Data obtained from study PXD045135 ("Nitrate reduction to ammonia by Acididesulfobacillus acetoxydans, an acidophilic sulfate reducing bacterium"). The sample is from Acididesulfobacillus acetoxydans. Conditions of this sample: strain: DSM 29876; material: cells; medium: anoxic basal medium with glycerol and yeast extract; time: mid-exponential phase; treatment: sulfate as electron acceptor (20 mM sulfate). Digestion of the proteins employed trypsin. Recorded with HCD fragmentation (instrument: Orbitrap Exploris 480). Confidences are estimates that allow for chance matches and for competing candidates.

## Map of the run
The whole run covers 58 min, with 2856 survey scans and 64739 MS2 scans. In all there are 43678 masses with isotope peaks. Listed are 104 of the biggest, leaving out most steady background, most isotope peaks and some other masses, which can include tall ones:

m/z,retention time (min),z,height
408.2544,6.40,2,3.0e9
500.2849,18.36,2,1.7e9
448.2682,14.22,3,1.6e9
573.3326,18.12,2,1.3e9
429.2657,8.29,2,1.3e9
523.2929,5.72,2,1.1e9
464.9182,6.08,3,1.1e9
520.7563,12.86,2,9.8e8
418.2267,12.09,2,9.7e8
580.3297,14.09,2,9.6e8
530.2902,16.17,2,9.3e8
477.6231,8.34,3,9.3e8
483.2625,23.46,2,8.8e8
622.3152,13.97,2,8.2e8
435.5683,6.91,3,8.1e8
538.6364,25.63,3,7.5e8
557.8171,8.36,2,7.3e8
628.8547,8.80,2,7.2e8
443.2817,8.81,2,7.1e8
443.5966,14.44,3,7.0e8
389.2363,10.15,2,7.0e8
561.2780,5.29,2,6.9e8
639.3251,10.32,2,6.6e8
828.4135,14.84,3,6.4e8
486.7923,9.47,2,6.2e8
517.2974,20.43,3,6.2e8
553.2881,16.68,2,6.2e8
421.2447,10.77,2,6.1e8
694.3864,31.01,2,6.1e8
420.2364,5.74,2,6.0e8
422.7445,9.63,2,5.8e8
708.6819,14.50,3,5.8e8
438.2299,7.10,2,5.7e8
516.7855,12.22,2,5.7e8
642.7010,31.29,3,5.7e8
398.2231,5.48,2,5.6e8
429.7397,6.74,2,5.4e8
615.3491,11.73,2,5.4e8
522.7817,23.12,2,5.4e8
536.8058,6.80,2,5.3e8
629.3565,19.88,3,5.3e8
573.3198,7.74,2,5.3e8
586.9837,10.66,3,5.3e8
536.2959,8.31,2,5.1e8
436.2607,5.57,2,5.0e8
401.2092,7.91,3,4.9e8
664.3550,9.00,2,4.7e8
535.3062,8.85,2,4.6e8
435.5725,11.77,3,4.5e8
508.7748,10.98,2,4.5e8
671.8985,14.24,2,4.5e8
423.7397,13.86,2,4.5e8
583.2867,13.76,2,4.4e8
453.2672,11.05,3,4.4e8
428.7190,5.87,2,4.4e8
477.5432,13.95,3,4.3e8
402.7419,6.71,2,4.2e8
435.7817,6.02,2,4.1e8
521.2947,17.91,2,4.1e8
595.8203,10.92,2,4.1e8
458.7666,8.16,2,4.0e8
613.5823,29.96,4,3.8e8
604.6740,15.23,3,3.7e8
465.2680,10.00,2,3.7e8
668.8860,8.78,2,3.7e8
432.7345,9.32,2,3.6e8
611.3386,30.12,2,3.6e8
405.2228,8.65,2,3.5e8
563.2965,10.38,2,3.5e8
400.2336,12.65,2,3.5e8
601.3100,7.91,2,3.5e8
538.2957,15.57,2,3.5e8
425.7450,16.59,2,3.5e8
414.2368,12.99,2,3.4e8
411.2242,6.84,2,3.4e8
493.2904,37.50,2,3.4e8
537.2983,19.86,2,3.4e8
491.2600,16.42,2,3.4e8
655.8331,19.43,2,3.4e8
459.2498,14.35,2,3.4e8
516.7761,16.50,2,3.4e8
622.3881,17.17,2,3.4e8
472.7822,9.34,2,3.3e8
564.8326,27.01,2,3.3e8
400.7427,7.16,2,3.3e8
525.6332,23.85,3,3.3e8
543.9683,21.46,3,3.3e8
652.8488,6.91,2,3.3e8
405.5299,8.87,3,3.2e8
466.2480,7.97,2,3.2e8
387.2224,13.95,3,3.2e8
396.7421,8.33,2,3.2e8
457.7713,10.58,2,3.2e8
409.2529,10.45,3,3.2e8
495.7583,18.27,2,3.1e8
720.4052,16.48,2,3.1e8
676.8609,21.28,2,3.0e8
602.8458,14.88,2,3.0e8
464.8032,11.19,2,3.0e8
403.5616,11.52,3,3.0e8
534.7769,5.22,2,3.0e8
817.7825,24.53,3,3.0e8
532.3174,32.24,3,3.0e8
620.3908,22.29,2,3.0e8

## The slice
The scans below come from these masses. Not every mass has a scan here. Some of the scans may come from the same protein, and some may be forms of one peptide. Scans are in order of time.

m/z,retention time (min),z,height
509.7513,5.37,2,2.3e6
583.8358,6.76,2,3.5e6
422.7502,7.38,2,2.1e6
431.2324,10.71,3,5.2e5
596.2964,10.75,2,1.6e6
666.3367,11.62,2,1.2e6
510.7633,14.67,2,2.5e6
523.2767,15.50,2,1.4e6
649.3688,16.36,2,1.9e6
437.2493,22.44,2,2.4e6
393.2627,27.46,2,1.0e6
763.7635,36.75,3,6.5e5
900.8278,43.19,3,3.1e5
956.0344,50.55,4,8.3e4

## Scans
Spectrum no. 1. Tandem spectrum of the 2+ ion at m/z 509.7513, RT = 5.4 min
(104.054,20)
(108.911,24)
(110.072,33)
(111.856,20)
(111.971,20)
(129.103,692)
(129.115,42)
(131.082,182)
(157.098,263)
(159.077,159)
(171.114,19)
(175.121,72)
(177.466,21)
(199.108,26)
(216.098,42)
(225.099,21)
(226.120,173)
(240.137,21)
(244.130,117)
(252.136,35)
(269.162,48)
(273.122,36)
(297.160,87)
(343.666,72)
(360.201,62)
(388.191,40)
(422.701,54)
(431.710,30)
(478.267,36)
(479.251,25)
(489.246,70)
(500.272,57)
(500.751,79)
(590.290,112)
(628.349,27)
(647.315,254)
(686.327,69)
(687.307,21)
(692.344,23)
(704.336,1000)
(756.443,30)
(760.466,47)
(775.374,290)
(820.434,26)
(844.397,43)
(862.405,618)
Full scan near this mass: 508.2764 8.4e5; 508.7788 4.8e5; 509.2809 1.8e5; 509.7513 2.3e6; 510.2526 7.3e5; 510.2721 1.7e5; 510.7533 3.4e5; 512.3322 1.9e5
Candidates, best first:
* GVSAGGTEANR (prob. 99%)
From: Mechanosensitive ion channel (DEACI_0159, A0A8S0VVI0)
Assignments:
  175.121 y1
  360.201 y3
  489.246 y4
  590.290 y5
  647.315 y6
  704.336 y7
  775.374 y8
  388.191 y8++
  862.405 y9
  431.710 y9++
  157.098 b2
  244.130 b3
  686.327 y7-H2O
  687.307 y7-NH3
  343.666 y7-H2O++
  844.397 y9-H2O
  422.701 y9-H2O++
  226.120 b3-H2O
  297.160 b4-H2O
  129.103 a2
  500.751 parent-H2O++
  131.082 internal-SA-CO
  159.077 internal-SA
  216.098 internal-SAG
  273.122 internal-SAGG
  129.115 R immonium

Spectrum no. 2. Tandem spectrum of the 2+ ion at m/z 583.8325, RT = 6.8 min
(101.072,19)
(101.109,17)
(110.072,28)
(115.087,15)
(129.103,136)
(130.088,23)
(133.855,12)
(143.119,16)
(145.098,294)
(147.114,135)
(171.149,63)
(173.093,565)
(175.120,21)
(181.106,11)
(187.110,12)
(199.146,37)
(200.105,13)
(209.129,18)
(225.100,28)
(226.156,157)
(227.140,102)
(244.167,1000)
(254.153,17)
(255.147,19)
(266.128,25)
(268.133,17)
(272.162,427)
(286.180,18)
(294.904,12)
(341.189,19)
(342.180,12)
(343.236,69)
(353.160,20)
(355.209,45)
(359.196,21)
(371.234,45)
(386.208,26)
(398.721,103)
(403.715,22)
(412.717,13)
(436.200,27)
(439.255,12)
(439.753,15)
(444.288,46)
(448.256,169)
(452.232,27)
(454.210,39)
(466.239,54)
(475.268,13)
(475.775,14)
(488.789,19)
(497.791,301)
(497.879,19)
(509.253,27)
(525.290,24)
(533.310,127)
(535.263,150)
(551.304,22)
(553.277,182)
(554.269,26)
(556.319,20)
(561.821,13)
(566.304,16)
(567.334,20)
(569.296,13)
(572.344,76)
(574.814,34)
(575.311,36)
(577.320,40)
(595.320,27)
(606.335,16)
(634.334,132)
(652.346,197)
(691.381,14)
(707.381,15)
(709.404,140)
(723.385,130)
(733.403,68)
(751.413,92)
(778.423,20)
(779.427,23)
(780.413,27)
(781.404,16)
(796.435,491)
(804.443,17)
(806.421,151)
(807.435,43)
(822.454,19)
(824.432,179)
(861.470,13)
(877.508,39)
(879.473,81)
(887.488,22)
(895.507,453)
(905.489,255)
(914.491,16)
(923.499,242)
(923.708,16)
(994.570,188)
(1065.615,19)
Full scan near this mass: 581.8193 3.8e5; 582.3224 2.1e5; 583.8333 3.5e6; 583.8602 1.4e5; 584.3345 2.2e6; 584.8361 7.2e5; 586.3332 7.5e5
Candidates, best first:
* TAVVSHQTVPK (prob. 99%)
From: Stage 0 sporulation protein A homolog (DEACI_0141, A0A8S0Y1J3)
Assignments:
  147.114 y1
  244.167 y2
  343.236 y3
  444.288 y4
  572.344 y5
  709.404 y6
  355.209 y6++
  796.435 y7
  398.721 y7++
  895.507 y8
  448.256 y8++
  994.570 y9
  497.791 y9++
  1065.615 y10
  533.310 y10++
  173.093 b2
  272.162 b3
  371.234 b4
  595.320 b6
  723.385 b7
  824.432 b8
  412.717 b8++
  923.499 b9
  129.103 y1-H2O
  130.088 y1-NH3
  226.156 y2-H2O
  227.140 y2-NH3
  778.423 y7-H2O
  439.255 y8-H2O++
  488.789 y9-H2O++
  254.153 b3-H2O
  806.421 b8-H2O
  403.715 b8-H2O++
  905.489 b9-H2O
  145.098 a2
  171.149 internal-VV-CO
  187.110 internal-VS
  199.146 internal-VV
  225.100 internal-SH
  266.128 internal-HQ
  286.180 internal-VVS
  353.160 internal-SHQ
  454.210 internal-SHQT
  101.072 Q immonium
  101.109 K immonium
  110.072 H immonium

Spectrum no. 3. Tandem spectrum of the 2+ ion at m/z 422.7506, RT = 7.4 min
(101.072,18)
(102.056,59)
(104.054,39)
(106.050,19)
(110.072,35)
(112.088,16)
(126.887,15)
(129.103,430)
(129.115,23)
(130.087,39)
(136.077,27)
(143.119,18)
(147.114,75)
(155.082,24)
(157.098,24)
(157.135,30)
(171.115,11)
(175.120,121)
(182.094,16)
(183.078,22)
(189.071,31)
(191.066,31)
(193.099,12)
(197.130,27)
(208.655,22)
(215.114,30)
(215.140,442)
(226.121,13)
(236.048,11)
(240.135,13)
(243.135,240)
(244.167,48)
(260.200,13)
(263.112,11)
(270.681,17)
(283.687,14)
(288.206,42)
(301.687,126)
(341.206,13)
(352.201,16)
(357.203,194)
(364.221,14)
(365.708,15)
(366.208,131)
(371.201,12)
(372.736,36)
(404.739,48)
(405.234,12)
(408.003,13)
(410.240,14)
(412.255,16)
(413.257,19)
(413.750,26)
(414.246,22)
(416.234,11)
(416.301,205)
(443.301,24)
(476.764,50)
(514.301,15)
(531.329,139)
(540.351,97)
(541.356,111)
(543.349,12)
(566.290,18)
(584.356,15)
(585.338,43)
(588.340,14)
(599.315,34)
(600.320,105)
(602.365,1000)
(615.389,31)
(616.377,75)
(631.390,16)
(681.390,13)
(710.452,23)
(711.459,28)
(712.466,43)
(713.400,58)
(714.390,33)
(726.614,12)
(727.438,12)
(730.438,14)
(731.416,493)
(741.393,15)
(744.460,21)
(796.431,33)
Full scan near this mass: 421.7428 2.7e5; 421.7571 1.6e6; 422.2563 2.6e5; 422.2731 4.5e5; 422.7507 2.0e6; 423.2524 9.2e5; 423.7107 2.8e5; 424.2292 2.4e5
Candidates, best first:
* LEADKIR (prob. 95%)
From: Porphobilinogen deaminase (hemC, A0A8S0W8D1)
Assignments:
  175.120 y1
  288.206 y2
  416.301 y3
  531.329 y4
  602.365 y5
  301.687 y5++
  731.416 y6
  366.208 y6++
  243.135 b2
  514.301 y4-NH3
  584.356 y5-H2O
  585.338 y5-NH3
  713.400 y6-H2O
  357.203 y6-H2O++
  215.140 a2
  413.750 parent-H2O++
  102.056 E immonium
  112.088 R-NH3 immonium
  129.115 R immonium

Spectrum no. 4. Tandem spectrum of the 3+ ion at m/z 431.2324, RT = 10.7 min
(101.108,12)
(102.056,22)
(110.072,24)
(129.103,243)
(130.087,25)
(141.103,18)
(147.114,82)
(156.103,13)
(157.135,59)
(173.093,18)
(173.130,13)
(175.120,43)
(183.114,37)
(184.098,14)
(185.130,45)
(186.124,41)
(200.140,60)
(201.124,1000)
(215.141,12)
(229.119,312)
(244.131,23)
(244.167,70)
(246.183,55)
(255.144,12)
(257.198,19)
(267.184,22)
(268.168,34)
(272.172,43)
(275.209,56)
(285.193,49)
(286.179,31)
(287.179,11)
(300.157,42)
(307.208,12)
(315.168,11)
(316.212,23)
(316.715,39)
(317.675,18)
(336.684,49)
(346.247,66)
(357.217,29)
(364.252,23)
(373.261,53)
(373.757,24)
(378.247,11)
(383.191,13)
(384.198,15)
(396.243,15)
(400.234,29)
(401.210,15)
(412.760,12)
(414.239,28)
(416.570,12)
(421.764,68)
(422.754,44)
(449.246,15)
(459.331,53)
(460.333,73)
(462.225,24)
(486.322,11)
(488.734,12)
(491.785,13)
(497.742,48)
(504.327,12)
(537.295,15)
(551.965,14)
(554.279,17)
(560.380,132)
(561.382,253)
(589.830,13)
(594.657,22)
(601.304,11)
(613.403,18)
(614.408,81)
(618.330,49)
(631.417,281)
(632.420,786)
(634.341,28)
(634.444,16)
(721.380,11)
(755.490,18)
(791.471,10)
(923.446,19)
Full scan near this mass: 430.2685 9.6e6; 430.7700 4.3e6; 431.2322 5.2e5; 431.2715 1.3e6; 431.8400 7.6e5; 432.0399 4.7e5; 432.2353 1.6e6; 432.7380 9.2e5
Candidates, best first:
* LALASDSPHGPAR (prob. 90%)
From: Mechanosensitive ion channel (DEACI_0159, A0A8S0VVI0)
Assignments:
  175.120 y1
  400.234 y4
  537.295 y5
  634.341 y6
  317.675 y6++
  721.380 y7
  923.446 y9
  462.225 y9++
  497.742 y10++
  554.279 y11++
  185.130 b2
  488.734 y10-H2O++
  157.135 a2
  110.072 H immonium
Apparently also in the isolation window: DLATLAKK (2+, m/z 430.27): y1 147.114, b2 229.119, y2 275.209, b3 300.157, y3 346.247, y4 459.331, y5 560.380, y6 631.417

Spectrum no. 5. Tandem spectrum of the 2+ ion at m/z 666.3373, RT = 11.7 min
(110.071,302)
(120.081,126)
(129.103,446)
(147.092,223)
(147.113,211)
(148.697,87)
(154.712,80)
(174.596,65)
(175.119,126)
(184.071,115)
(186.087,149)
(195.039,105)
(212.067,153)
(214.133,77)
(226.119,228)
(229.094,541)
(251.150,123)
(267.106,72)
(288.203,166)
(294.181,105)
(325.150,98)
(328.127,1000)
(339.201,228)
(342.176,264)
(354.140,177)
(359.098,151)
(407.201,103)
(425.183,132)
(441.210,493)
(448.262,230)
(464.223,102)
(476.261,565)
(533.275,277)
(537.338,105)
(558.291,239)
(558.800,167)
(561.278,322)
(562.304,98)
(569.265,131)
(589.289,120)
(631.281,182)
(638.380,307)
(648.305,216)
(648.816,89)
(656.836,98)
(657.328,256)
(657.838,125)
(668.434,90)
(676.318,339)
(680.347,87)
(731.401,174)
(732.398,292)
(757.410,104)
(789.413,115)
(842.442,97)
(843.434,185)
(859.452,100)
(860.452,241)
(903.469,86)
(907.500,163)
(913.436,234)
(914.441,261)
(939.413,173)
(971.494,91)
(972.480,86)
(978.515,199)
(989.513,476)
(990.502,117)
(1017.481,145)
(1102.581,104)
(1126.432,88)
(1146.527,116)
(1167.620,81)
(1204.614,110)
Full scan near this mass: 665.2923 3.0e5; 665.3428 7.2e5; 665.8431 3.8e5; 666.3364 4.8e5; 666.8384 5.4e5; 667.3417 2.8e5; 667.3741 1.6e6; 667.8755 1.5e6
Candidates, best first:
* TDHAVQTGEVFK (prob. 90%)
From: Formylmethanofuran dehydrogenase subunit E (DEACI_1919, A0A8S0Y2V8)
Assignments:
  147.113 y1
  294.181 y2
  907.500 y8
  978.515 y9
  558.291 y10++
  354.140 b3
  425.183 b4
  939.413 b9
  129.103 y1-H2O
  657.328 parent-H2O++
  110.071 H immonium
  120.081 F immonium

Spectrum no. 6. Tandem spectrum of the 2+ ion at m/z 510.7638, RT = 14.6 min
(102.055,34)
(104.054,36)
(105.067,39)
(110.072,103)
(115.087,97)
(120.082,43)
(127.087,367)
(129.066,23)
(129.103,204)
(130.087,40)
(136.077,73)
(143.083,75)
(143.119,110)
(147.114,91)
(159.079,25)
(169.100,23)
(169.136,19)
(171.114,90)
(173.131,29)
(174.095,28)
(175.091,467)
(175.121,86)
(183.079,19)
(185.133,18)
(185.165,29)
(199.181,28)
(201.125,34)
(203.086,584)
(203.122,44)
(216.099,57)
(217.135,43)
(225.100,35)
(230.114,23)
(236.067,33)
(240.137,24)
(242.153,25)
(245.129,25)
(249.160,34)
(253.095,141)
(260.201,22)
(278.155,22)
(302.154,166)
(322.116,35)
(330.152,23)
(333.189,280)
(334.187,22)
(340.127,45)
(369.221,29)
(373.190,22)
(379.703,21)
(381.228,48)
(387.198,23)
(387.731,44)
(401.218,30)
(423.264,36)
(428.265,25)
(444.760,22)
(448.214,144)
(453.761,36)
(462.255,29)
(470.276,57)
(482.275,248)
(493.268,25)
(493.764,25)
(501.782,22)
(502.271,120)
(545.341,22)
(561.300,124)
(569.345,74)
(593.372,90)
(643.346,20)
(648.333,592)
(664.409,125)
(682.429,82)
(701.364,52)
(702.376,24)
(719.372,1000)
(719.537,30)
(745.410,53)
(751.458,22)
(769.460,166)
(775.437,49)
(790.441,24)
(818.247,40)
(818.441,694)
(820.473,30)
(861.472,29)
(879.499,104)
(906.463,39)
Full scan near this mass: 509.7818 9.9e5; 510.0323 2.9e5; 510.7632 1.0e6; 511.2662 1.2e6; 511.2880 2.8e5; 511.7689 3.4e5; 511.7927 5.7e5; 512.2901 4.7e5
Candidates, best first:
* AMVASLDGTR (prob. 99%)
From: Porphobilinogen deaminase (hemC, A0A8S0W8D1)
Assignments:
  175.121 y1
  333.189 y3
  448.214 y4
  561.300 y5
  648.333 y6
  719.372 y7
  818.441 y8
  203.086 b2
  302.154 b3
  373.190 b4
  701.364 y7-H2O
  175.091 a2
  143.119 internal-VA-CO
  159.079 internal-AS
  171.114 internal-VA
  173.131 internal-SL-CO
  201.125 internal-SL
  104.054 M immonium
Apparently also in the isolation window: AASQAGIYIK (2+, m/z 511.29): b2 143.083, y1 147.114, b3 230.114, y3 423.264, y5 593.372, y6 664.409, y8 879.499

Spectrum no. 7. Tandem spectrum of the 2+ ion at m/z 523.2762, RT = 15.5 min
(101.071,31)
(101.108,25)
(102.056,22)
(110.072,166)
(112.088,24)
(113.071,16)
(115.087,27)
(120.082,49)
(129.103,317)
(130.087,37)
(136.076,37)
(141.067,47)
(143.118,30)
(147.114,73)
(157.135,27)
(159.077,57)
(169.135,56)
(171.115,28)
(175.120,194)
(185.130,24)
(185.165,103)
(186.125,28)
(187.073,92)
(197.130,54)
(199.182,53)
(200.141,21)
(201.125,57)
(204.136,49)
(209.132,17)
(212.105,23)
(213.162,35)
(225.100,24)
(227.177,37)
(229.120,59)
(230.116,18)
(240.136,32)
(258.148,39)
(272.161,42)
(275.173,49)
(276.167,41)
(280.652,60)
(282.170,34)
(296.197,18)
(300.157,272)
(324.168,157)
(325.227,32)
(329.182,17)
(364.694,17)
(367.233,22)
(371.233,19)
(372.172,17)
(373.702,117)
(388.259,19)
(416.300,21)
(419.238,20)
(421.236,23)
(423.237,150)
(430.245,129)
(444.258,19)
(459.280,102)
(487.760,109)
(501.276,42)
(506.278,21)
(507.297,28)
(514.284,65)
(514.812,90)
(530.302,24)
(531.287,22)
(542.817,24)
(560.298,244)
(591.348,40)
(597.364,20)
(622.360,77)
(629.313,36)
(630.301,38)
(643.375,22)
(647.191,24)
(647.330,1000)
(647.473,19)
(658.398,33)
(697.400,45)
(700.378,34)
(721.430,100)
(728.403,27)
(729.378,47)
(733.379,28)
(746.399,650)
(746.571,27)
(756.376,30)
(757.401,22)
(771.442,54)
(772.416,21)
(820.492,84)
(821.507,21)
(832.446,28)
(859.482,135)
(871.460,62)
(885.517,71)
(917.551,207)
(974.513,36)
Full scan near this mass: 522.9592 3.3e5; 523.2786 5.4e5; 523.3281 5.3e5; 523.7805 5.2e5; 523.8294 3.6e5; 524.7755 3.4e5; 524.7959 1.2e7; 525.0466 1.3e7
Candidates, best first:
* ADIVSHFTR (prob. 99%)
From: Regulatory protein DeoR (DEACI_0890, A0A8S0W215)
Assignments:
  175.120 y1
  276.167 y2
  423.237 y3
  560.298 y4
  280.652 y4++
  647.330 y5
  324.168 y5++
  746.399 y6
  373.702 y6++
  859.482 y7
  430.245 y7++
  974.513 y8
  487.760 y8++
  187.073 b2
  300.157 b3
  629.313 y5-H2O
  630.301 y5-NH3
  729.378 y6-NH3
  364.694 y6-H2O++
  421.236 y7-H2O++
  159.077 a2
  272.161 a3
  185.165 internal-IV-CO
  201.125 internal-DI-CO
  213.162 internal-IV
  225.100 internal-SH
  229.120 internal-DI
  372.172 internal-SHF
  110.072 H immonium
  112.088 R-NH3 immonium
  120.082 F immonium
Apparently also in the isolation window: KPVVAYLAGK (2+, m/z 523.33): y1 147.114, y2 204.136, y3 275.173, b3 325.227, y4 388.259, y6 622.360, b6 658.398, y7 721.430, y8 820.492, y9 917.551

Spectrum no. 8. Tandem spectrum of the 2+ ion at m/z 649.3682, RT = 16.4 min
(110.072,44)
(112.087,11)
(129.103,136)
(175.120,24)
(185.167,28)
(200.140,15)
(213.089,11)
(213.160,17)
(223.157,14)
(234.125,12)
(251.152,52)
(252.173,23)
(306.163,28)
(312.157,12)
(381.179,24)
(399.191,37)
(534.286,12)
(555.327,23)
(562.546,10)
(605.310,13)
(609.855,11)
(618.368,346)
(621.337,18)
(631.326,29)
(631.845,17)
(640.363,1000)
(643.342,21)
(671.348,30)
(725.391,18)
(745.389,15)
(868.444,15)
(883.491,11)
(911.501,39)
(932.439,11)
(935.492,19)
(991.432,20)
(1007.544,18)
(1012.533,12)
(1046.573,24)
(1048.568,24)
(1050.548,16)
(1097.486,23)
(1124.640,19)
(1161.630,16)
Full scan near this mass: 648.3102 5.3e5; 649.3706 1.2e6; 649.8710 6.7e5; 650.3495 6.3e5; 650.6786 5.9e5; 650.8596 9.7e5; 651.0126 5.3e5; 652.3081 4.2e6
Candidates, best first: no confident match

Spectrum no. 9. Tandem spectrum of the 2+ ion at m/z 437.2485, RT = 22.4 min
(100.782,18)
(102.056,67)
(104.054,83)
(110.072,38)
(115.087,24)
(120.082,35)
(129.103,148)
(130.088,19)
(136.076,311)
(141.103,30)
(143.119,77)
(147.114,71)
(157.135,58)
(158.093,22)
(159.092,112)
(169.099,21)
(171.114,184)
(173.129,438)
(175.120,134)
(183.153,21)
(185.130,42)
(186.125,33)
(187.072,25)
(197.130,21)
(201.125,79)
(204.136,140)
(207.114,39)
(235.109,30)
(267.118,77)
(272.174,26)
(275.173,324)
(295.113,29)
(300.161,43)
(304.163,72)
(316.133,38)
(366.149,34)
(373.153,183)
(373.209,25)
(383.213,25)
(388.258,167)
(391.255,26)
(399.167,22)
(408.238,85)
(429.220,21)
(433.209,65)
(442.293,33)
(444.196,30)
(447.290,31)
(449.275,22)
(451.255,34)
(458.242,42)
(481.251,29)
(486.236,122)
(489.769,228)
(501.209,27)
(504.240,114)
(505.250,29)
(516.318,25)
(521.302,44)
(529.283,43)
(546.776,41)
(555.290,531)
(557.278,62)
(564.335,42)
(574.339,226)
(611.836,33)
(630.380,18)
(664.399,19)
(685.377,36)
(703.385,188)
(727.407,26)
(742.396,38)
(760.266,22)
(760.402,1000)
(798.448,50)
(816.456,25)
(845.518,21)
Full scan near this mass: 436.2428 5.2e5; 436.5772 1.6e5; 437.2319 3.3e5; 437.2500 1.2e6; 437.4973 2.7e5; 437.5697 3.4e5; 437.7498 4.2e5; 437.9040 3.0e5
Candidates, best first:
* IGEWLAGK (prob. 99%)
From: Signal transduction histidine kinase, sporulation regulator SpoOB (DEACI_0043, A0A8S0WV81)
Assignments:
  147.114 y1
  204.136 y2
  275.173 y3
  388.258 y4
  574.339 y5
  703.385 y6
  760.402 y7
  171.114 b2
  300.161 b3
  486.236 b4
  129.103 y1-H2O
  130.088 y1-NH3
  186.125 y2-H2O
  685.377 y6-H2O
  742.396 y7-H2O
  143.119 a2
  458.242 a4
  157.135 internal-LA-CO
  185.130 internal-LA
  187.072 internal-GE
  316.133 internal-EW
  373.153 internal-GEW
  102.056 E immonium
  159.092 W immonium

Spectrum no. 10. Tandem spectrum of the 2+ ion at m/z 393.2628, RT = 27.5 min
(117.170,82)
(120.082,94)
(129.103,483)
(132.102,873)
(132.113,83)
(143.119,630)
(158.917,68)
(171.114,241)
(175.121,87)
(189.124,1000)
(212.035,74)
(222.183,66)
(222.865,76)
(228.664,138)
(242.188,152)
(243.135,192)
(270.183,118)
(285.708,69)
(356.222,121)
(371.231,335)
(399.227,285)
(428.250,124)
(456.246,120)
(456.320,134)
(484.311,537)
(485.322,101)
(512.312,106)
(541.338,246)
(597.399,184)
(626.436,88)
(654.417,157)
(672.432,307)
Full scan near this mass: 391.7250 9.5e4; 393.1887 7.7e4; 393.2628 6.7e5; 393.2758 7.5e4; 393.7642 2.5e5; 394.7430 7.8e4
Candidates, best first:
* LKEILGL (prob. 99%)
From: Stage 0 sporulation protein A homolog (DEACI_0141, A0A8S0Y1J3)
Assignments:
  132.102 y1
  189.124 y2
  672.432 y6
  242.188 b2
  371.231 b3
  484.311 b4
  597.399 b5
  654.417 b6
  171.114 y2-H2O
  456.320 a4
  243.135 internal-EI
  356.222 internal-EIL

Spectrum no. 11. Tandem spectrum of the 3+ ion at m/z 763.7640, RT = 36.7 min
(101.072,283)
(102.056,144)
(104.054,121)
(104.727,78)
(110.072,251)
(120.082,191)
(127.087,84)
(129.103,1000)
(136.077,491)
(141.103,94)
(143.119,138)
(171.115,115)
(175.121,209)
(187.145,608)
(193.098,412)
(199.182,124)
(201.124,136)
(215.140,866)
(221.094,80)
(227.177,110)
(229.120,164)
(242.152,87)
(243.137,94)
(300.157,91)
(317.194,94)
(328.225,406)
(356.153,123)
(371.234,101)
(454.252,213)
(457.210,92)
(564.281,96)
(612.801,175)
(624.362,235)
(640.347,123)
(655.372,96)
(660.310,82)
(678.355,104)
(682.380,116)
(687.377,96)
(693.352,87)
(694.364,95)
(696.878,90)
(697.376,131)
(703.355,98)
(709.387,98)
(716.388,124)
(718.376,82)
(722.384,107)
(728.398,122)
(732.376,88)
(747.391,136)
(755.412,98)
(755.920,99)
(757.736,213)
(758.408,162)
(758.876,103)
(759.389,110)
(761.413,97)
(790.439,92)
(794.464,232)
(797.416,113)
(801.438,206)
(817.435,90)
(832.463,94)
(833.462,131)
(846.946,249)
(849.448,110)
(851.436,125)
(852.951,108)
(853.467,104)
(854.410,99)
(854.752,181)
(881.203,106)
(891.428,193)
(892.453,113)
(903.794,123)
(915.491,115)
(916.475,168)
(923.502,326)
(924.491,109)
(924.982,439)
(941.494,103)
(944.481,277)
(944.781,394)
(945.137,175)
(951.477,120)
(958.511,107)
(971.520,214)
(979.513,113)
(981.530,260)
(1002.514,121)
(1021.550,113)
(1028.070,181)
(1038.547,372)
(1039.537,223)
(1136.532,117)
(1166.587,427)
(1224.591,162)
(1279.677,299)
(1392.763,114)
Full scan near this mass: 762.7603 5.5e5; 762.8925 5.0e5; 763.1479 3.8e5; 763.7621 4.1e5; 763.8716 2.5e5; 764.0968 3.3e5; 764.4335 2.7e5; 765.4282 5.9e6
Candidates, best first:
* TLILGVGNELLQDEGLGIHAAR (prob. 99%)
From: Hydrogenase maturation protease (DEACI_0831, A0A8S0W6V5)
Assignments:
  175.121 y1
  317.194 y3
  454.252 y4
  624.362 y6
  794.464 y8
  923.502 y9
  1038.547 y10
  1166.587 y11
  1279.677 y12
  640.347 y12++
  1392.763 y13
  696.878 y13++
  761.413 y14++
  846.946 y16++
  924.982 y18++
  981.530 y19++
  215.140 b2
  328.225 b3
  916.475 y18-NH3++
  187.145 a2
  300.157 internal-EGL
  101.072 Q immonium
  102.056 E immonium
  110.072 H immonium
  697.376 y13++ M+1

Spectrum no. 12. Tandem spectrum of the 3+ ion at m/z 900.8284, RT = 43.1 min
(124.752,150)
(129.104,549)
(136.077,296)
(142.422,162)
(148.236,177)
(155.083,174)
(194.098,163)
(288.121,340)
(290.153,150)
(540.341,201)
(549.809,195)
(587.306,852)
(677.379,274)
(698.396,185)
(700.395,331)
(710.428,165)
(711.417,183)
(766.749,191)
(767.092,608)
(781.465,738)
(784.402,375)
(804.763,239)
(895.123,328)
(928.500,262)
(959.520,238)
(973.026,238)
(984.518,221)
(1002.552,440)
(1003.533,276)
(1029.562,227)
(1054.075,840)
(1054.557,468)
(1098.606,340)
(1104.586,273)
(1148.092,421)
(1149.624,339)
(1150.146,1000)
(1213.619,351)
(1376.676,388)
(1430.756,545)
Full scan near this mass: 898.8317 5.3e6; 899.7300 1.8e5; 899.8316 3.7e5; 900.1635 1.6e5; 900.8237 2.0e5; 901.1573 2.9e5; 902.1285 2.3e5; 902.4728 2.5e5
Candidates, best first:
* GIRVNAVAPGYILTDMTDILPDEVK (prob. 90%)
From: 3-oxoacyl-[acyl-carrier-protein] reductase (DEACI_0864, A0A8S0Y015)
Assignments:
  587.306 y5
  700.395 y6
  928.500 y8
  1029.562 y9
  1376.676 y12
  710.428 b7
  781.465 b8
  1098.606 b11
  549.809 b11++
  129.104 y1-H2O
  895.123 parent-NH3+++
  136.077 Y immonium

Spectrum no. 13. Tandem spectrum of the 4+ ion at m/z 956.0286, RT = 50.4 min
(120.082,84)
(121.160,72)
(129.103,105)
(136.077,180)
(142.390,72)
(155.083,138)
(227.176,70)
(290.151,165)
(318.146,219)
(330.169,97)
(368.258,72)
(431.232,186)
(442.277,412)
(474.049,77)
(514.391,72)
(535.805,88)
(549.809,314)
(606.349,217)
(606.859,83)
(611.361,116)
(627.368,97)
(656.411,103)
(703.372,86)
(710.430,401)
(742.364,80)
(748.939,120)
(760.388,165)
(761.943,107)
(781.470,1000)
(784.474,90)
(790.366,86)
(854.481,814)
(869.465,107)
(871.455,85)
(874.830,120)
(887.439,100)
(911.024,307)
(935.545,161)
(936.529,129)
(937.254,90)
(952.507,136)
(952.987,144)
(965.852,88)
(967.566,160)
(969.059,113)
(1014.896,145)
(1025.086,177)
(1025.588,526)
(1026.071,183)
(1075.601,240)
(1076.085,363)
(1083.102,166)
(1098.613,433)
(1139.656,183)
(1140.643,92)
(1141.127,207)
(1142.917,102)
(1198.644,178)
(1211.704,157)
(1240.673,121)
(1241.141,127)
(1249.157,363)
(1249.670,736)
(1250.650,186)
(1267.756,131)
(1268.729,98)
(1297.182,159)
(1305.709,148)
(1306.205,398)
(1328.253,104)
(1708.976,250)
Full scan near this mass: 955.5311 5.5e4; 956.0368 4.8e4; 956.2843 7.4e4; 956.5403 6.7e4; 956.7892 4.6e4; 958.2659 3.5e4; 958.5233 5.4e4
Relative to scan 12, this peptide measures about 1120.62 Da heavier. Recurring here: scan 12's b7, b8, b11 and b11++.
Candidates, best first:
* GIRVNAVAPGYILTDMTDILPDEVKNGIAQTIPLGR (prob. 99%)
From: 3-oxoacyl-[acyl-carrier-protein] reductase (DEACI_0864, A0A8S0Y015)
Assignments:
  442.277 y4
  656.411 y6
  784.474 y7
  1139.656 y11
  1267.756 y12
  854.481 y16++
  911.024 y17++
  967.566 y18++
  1025.086 y19++
  1075.601 y20++
  1141.127 y21++
  1198.644 y22++
  1249.157 y23++
  1305.709 y24++
  611.361 b6
  710.430 b7
  781.470 b8
  935.545 b10
  1098.613 b11
  549.809 b11++
  1211.704 b12
  606.349 b12++
  1297.182 y24-NH3++
  155.083 internal-PG
  227.176 internal-IL
  318.146 internal-PGY
  330.169 internal-LTD
  431.232 internal-PGYI
  136.077 Y immonium
  1306.205 y24++ M+1

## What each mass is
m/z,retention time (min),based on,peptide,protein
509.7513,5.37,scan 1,GVSAGGTEANR,Mechanosensitive ion channel (A0A8S0VVI0)
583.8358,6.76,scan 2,TAVVSHQTVPK,Stage 0 sporulation protein A homolog (A0A8S0Y1J3)
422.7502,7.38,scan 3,LEADKIR,hemC
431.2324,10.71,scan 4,LALASDSPHGPAR,Mechanosensitive ion channel (A0A8S0VVI0)
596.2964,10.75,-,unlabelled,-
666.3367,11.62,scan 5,TDHAVQTGEVFK,Formylmethanofuran dehydrogenase subunit E (A0A8S0Y2V8)
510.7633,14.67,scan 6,AMVASLDGTR,hemC
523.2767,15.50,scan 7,ADIVSHFTR,Regulatory protein DeoR (A0A8S0W215)
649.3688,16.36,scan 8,unlabelled,-
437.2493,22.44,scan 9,IGEWLAGK,"Signal transduction histidine kinase, sporulation regulator SpoOB (A0A8S0WV81)"
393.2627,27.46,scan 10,LKEILGL,Stage 0 sporulation protein A homolog (A0A8S0Y1J3)
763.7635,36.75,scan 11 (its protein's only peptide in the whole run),TLILGVGNELLQDEGLGIHAAR,Hydrogenase maturation protease (A0A8S0W6V5) (rests on one peptide)
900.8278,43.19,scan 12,GIRVNAVAPGYILTDMTDILPDEVK,3-oxoacyl-[acyl-carrier-protein] reductase (A0A8S0Y015)
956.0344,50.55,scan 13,GIRVNAVAPGYILTDMTDILPDEVKNGIAQTIPLGR,3-oxoacyl-[acyl-carrier-protein] reductase (A0A8S0Y015)

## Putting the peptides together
- Scans 1 and 4: 2 peptides of Mechanosensitive ion channel (DEACI_0159, A0A8S0VVI0). These scans cover residues 11-21 and 411-423 of its 423 residues.
- Scans 2 and 10: 2 peptides of Stage 0 sporulation protein A homolog (DEACI_0141, A0A8S0Y1J3). These scans cover residues 123-133 and 246-252 of its 252 residues.
- Scans 3 and 6: 2 peptides of Porphobilinogen deaminase (hemC, A0A8S0W8D1). These scans cover residues 250-256 and 259-268 of its 303 residues.
- Scans 12 and 13: 2 peptides of 3-oxoacyl-[acyl-carrier-protein] reductase (DEACI_0864, A0A8S0Y015). These scans cover residues 177-212 of its 247 residues.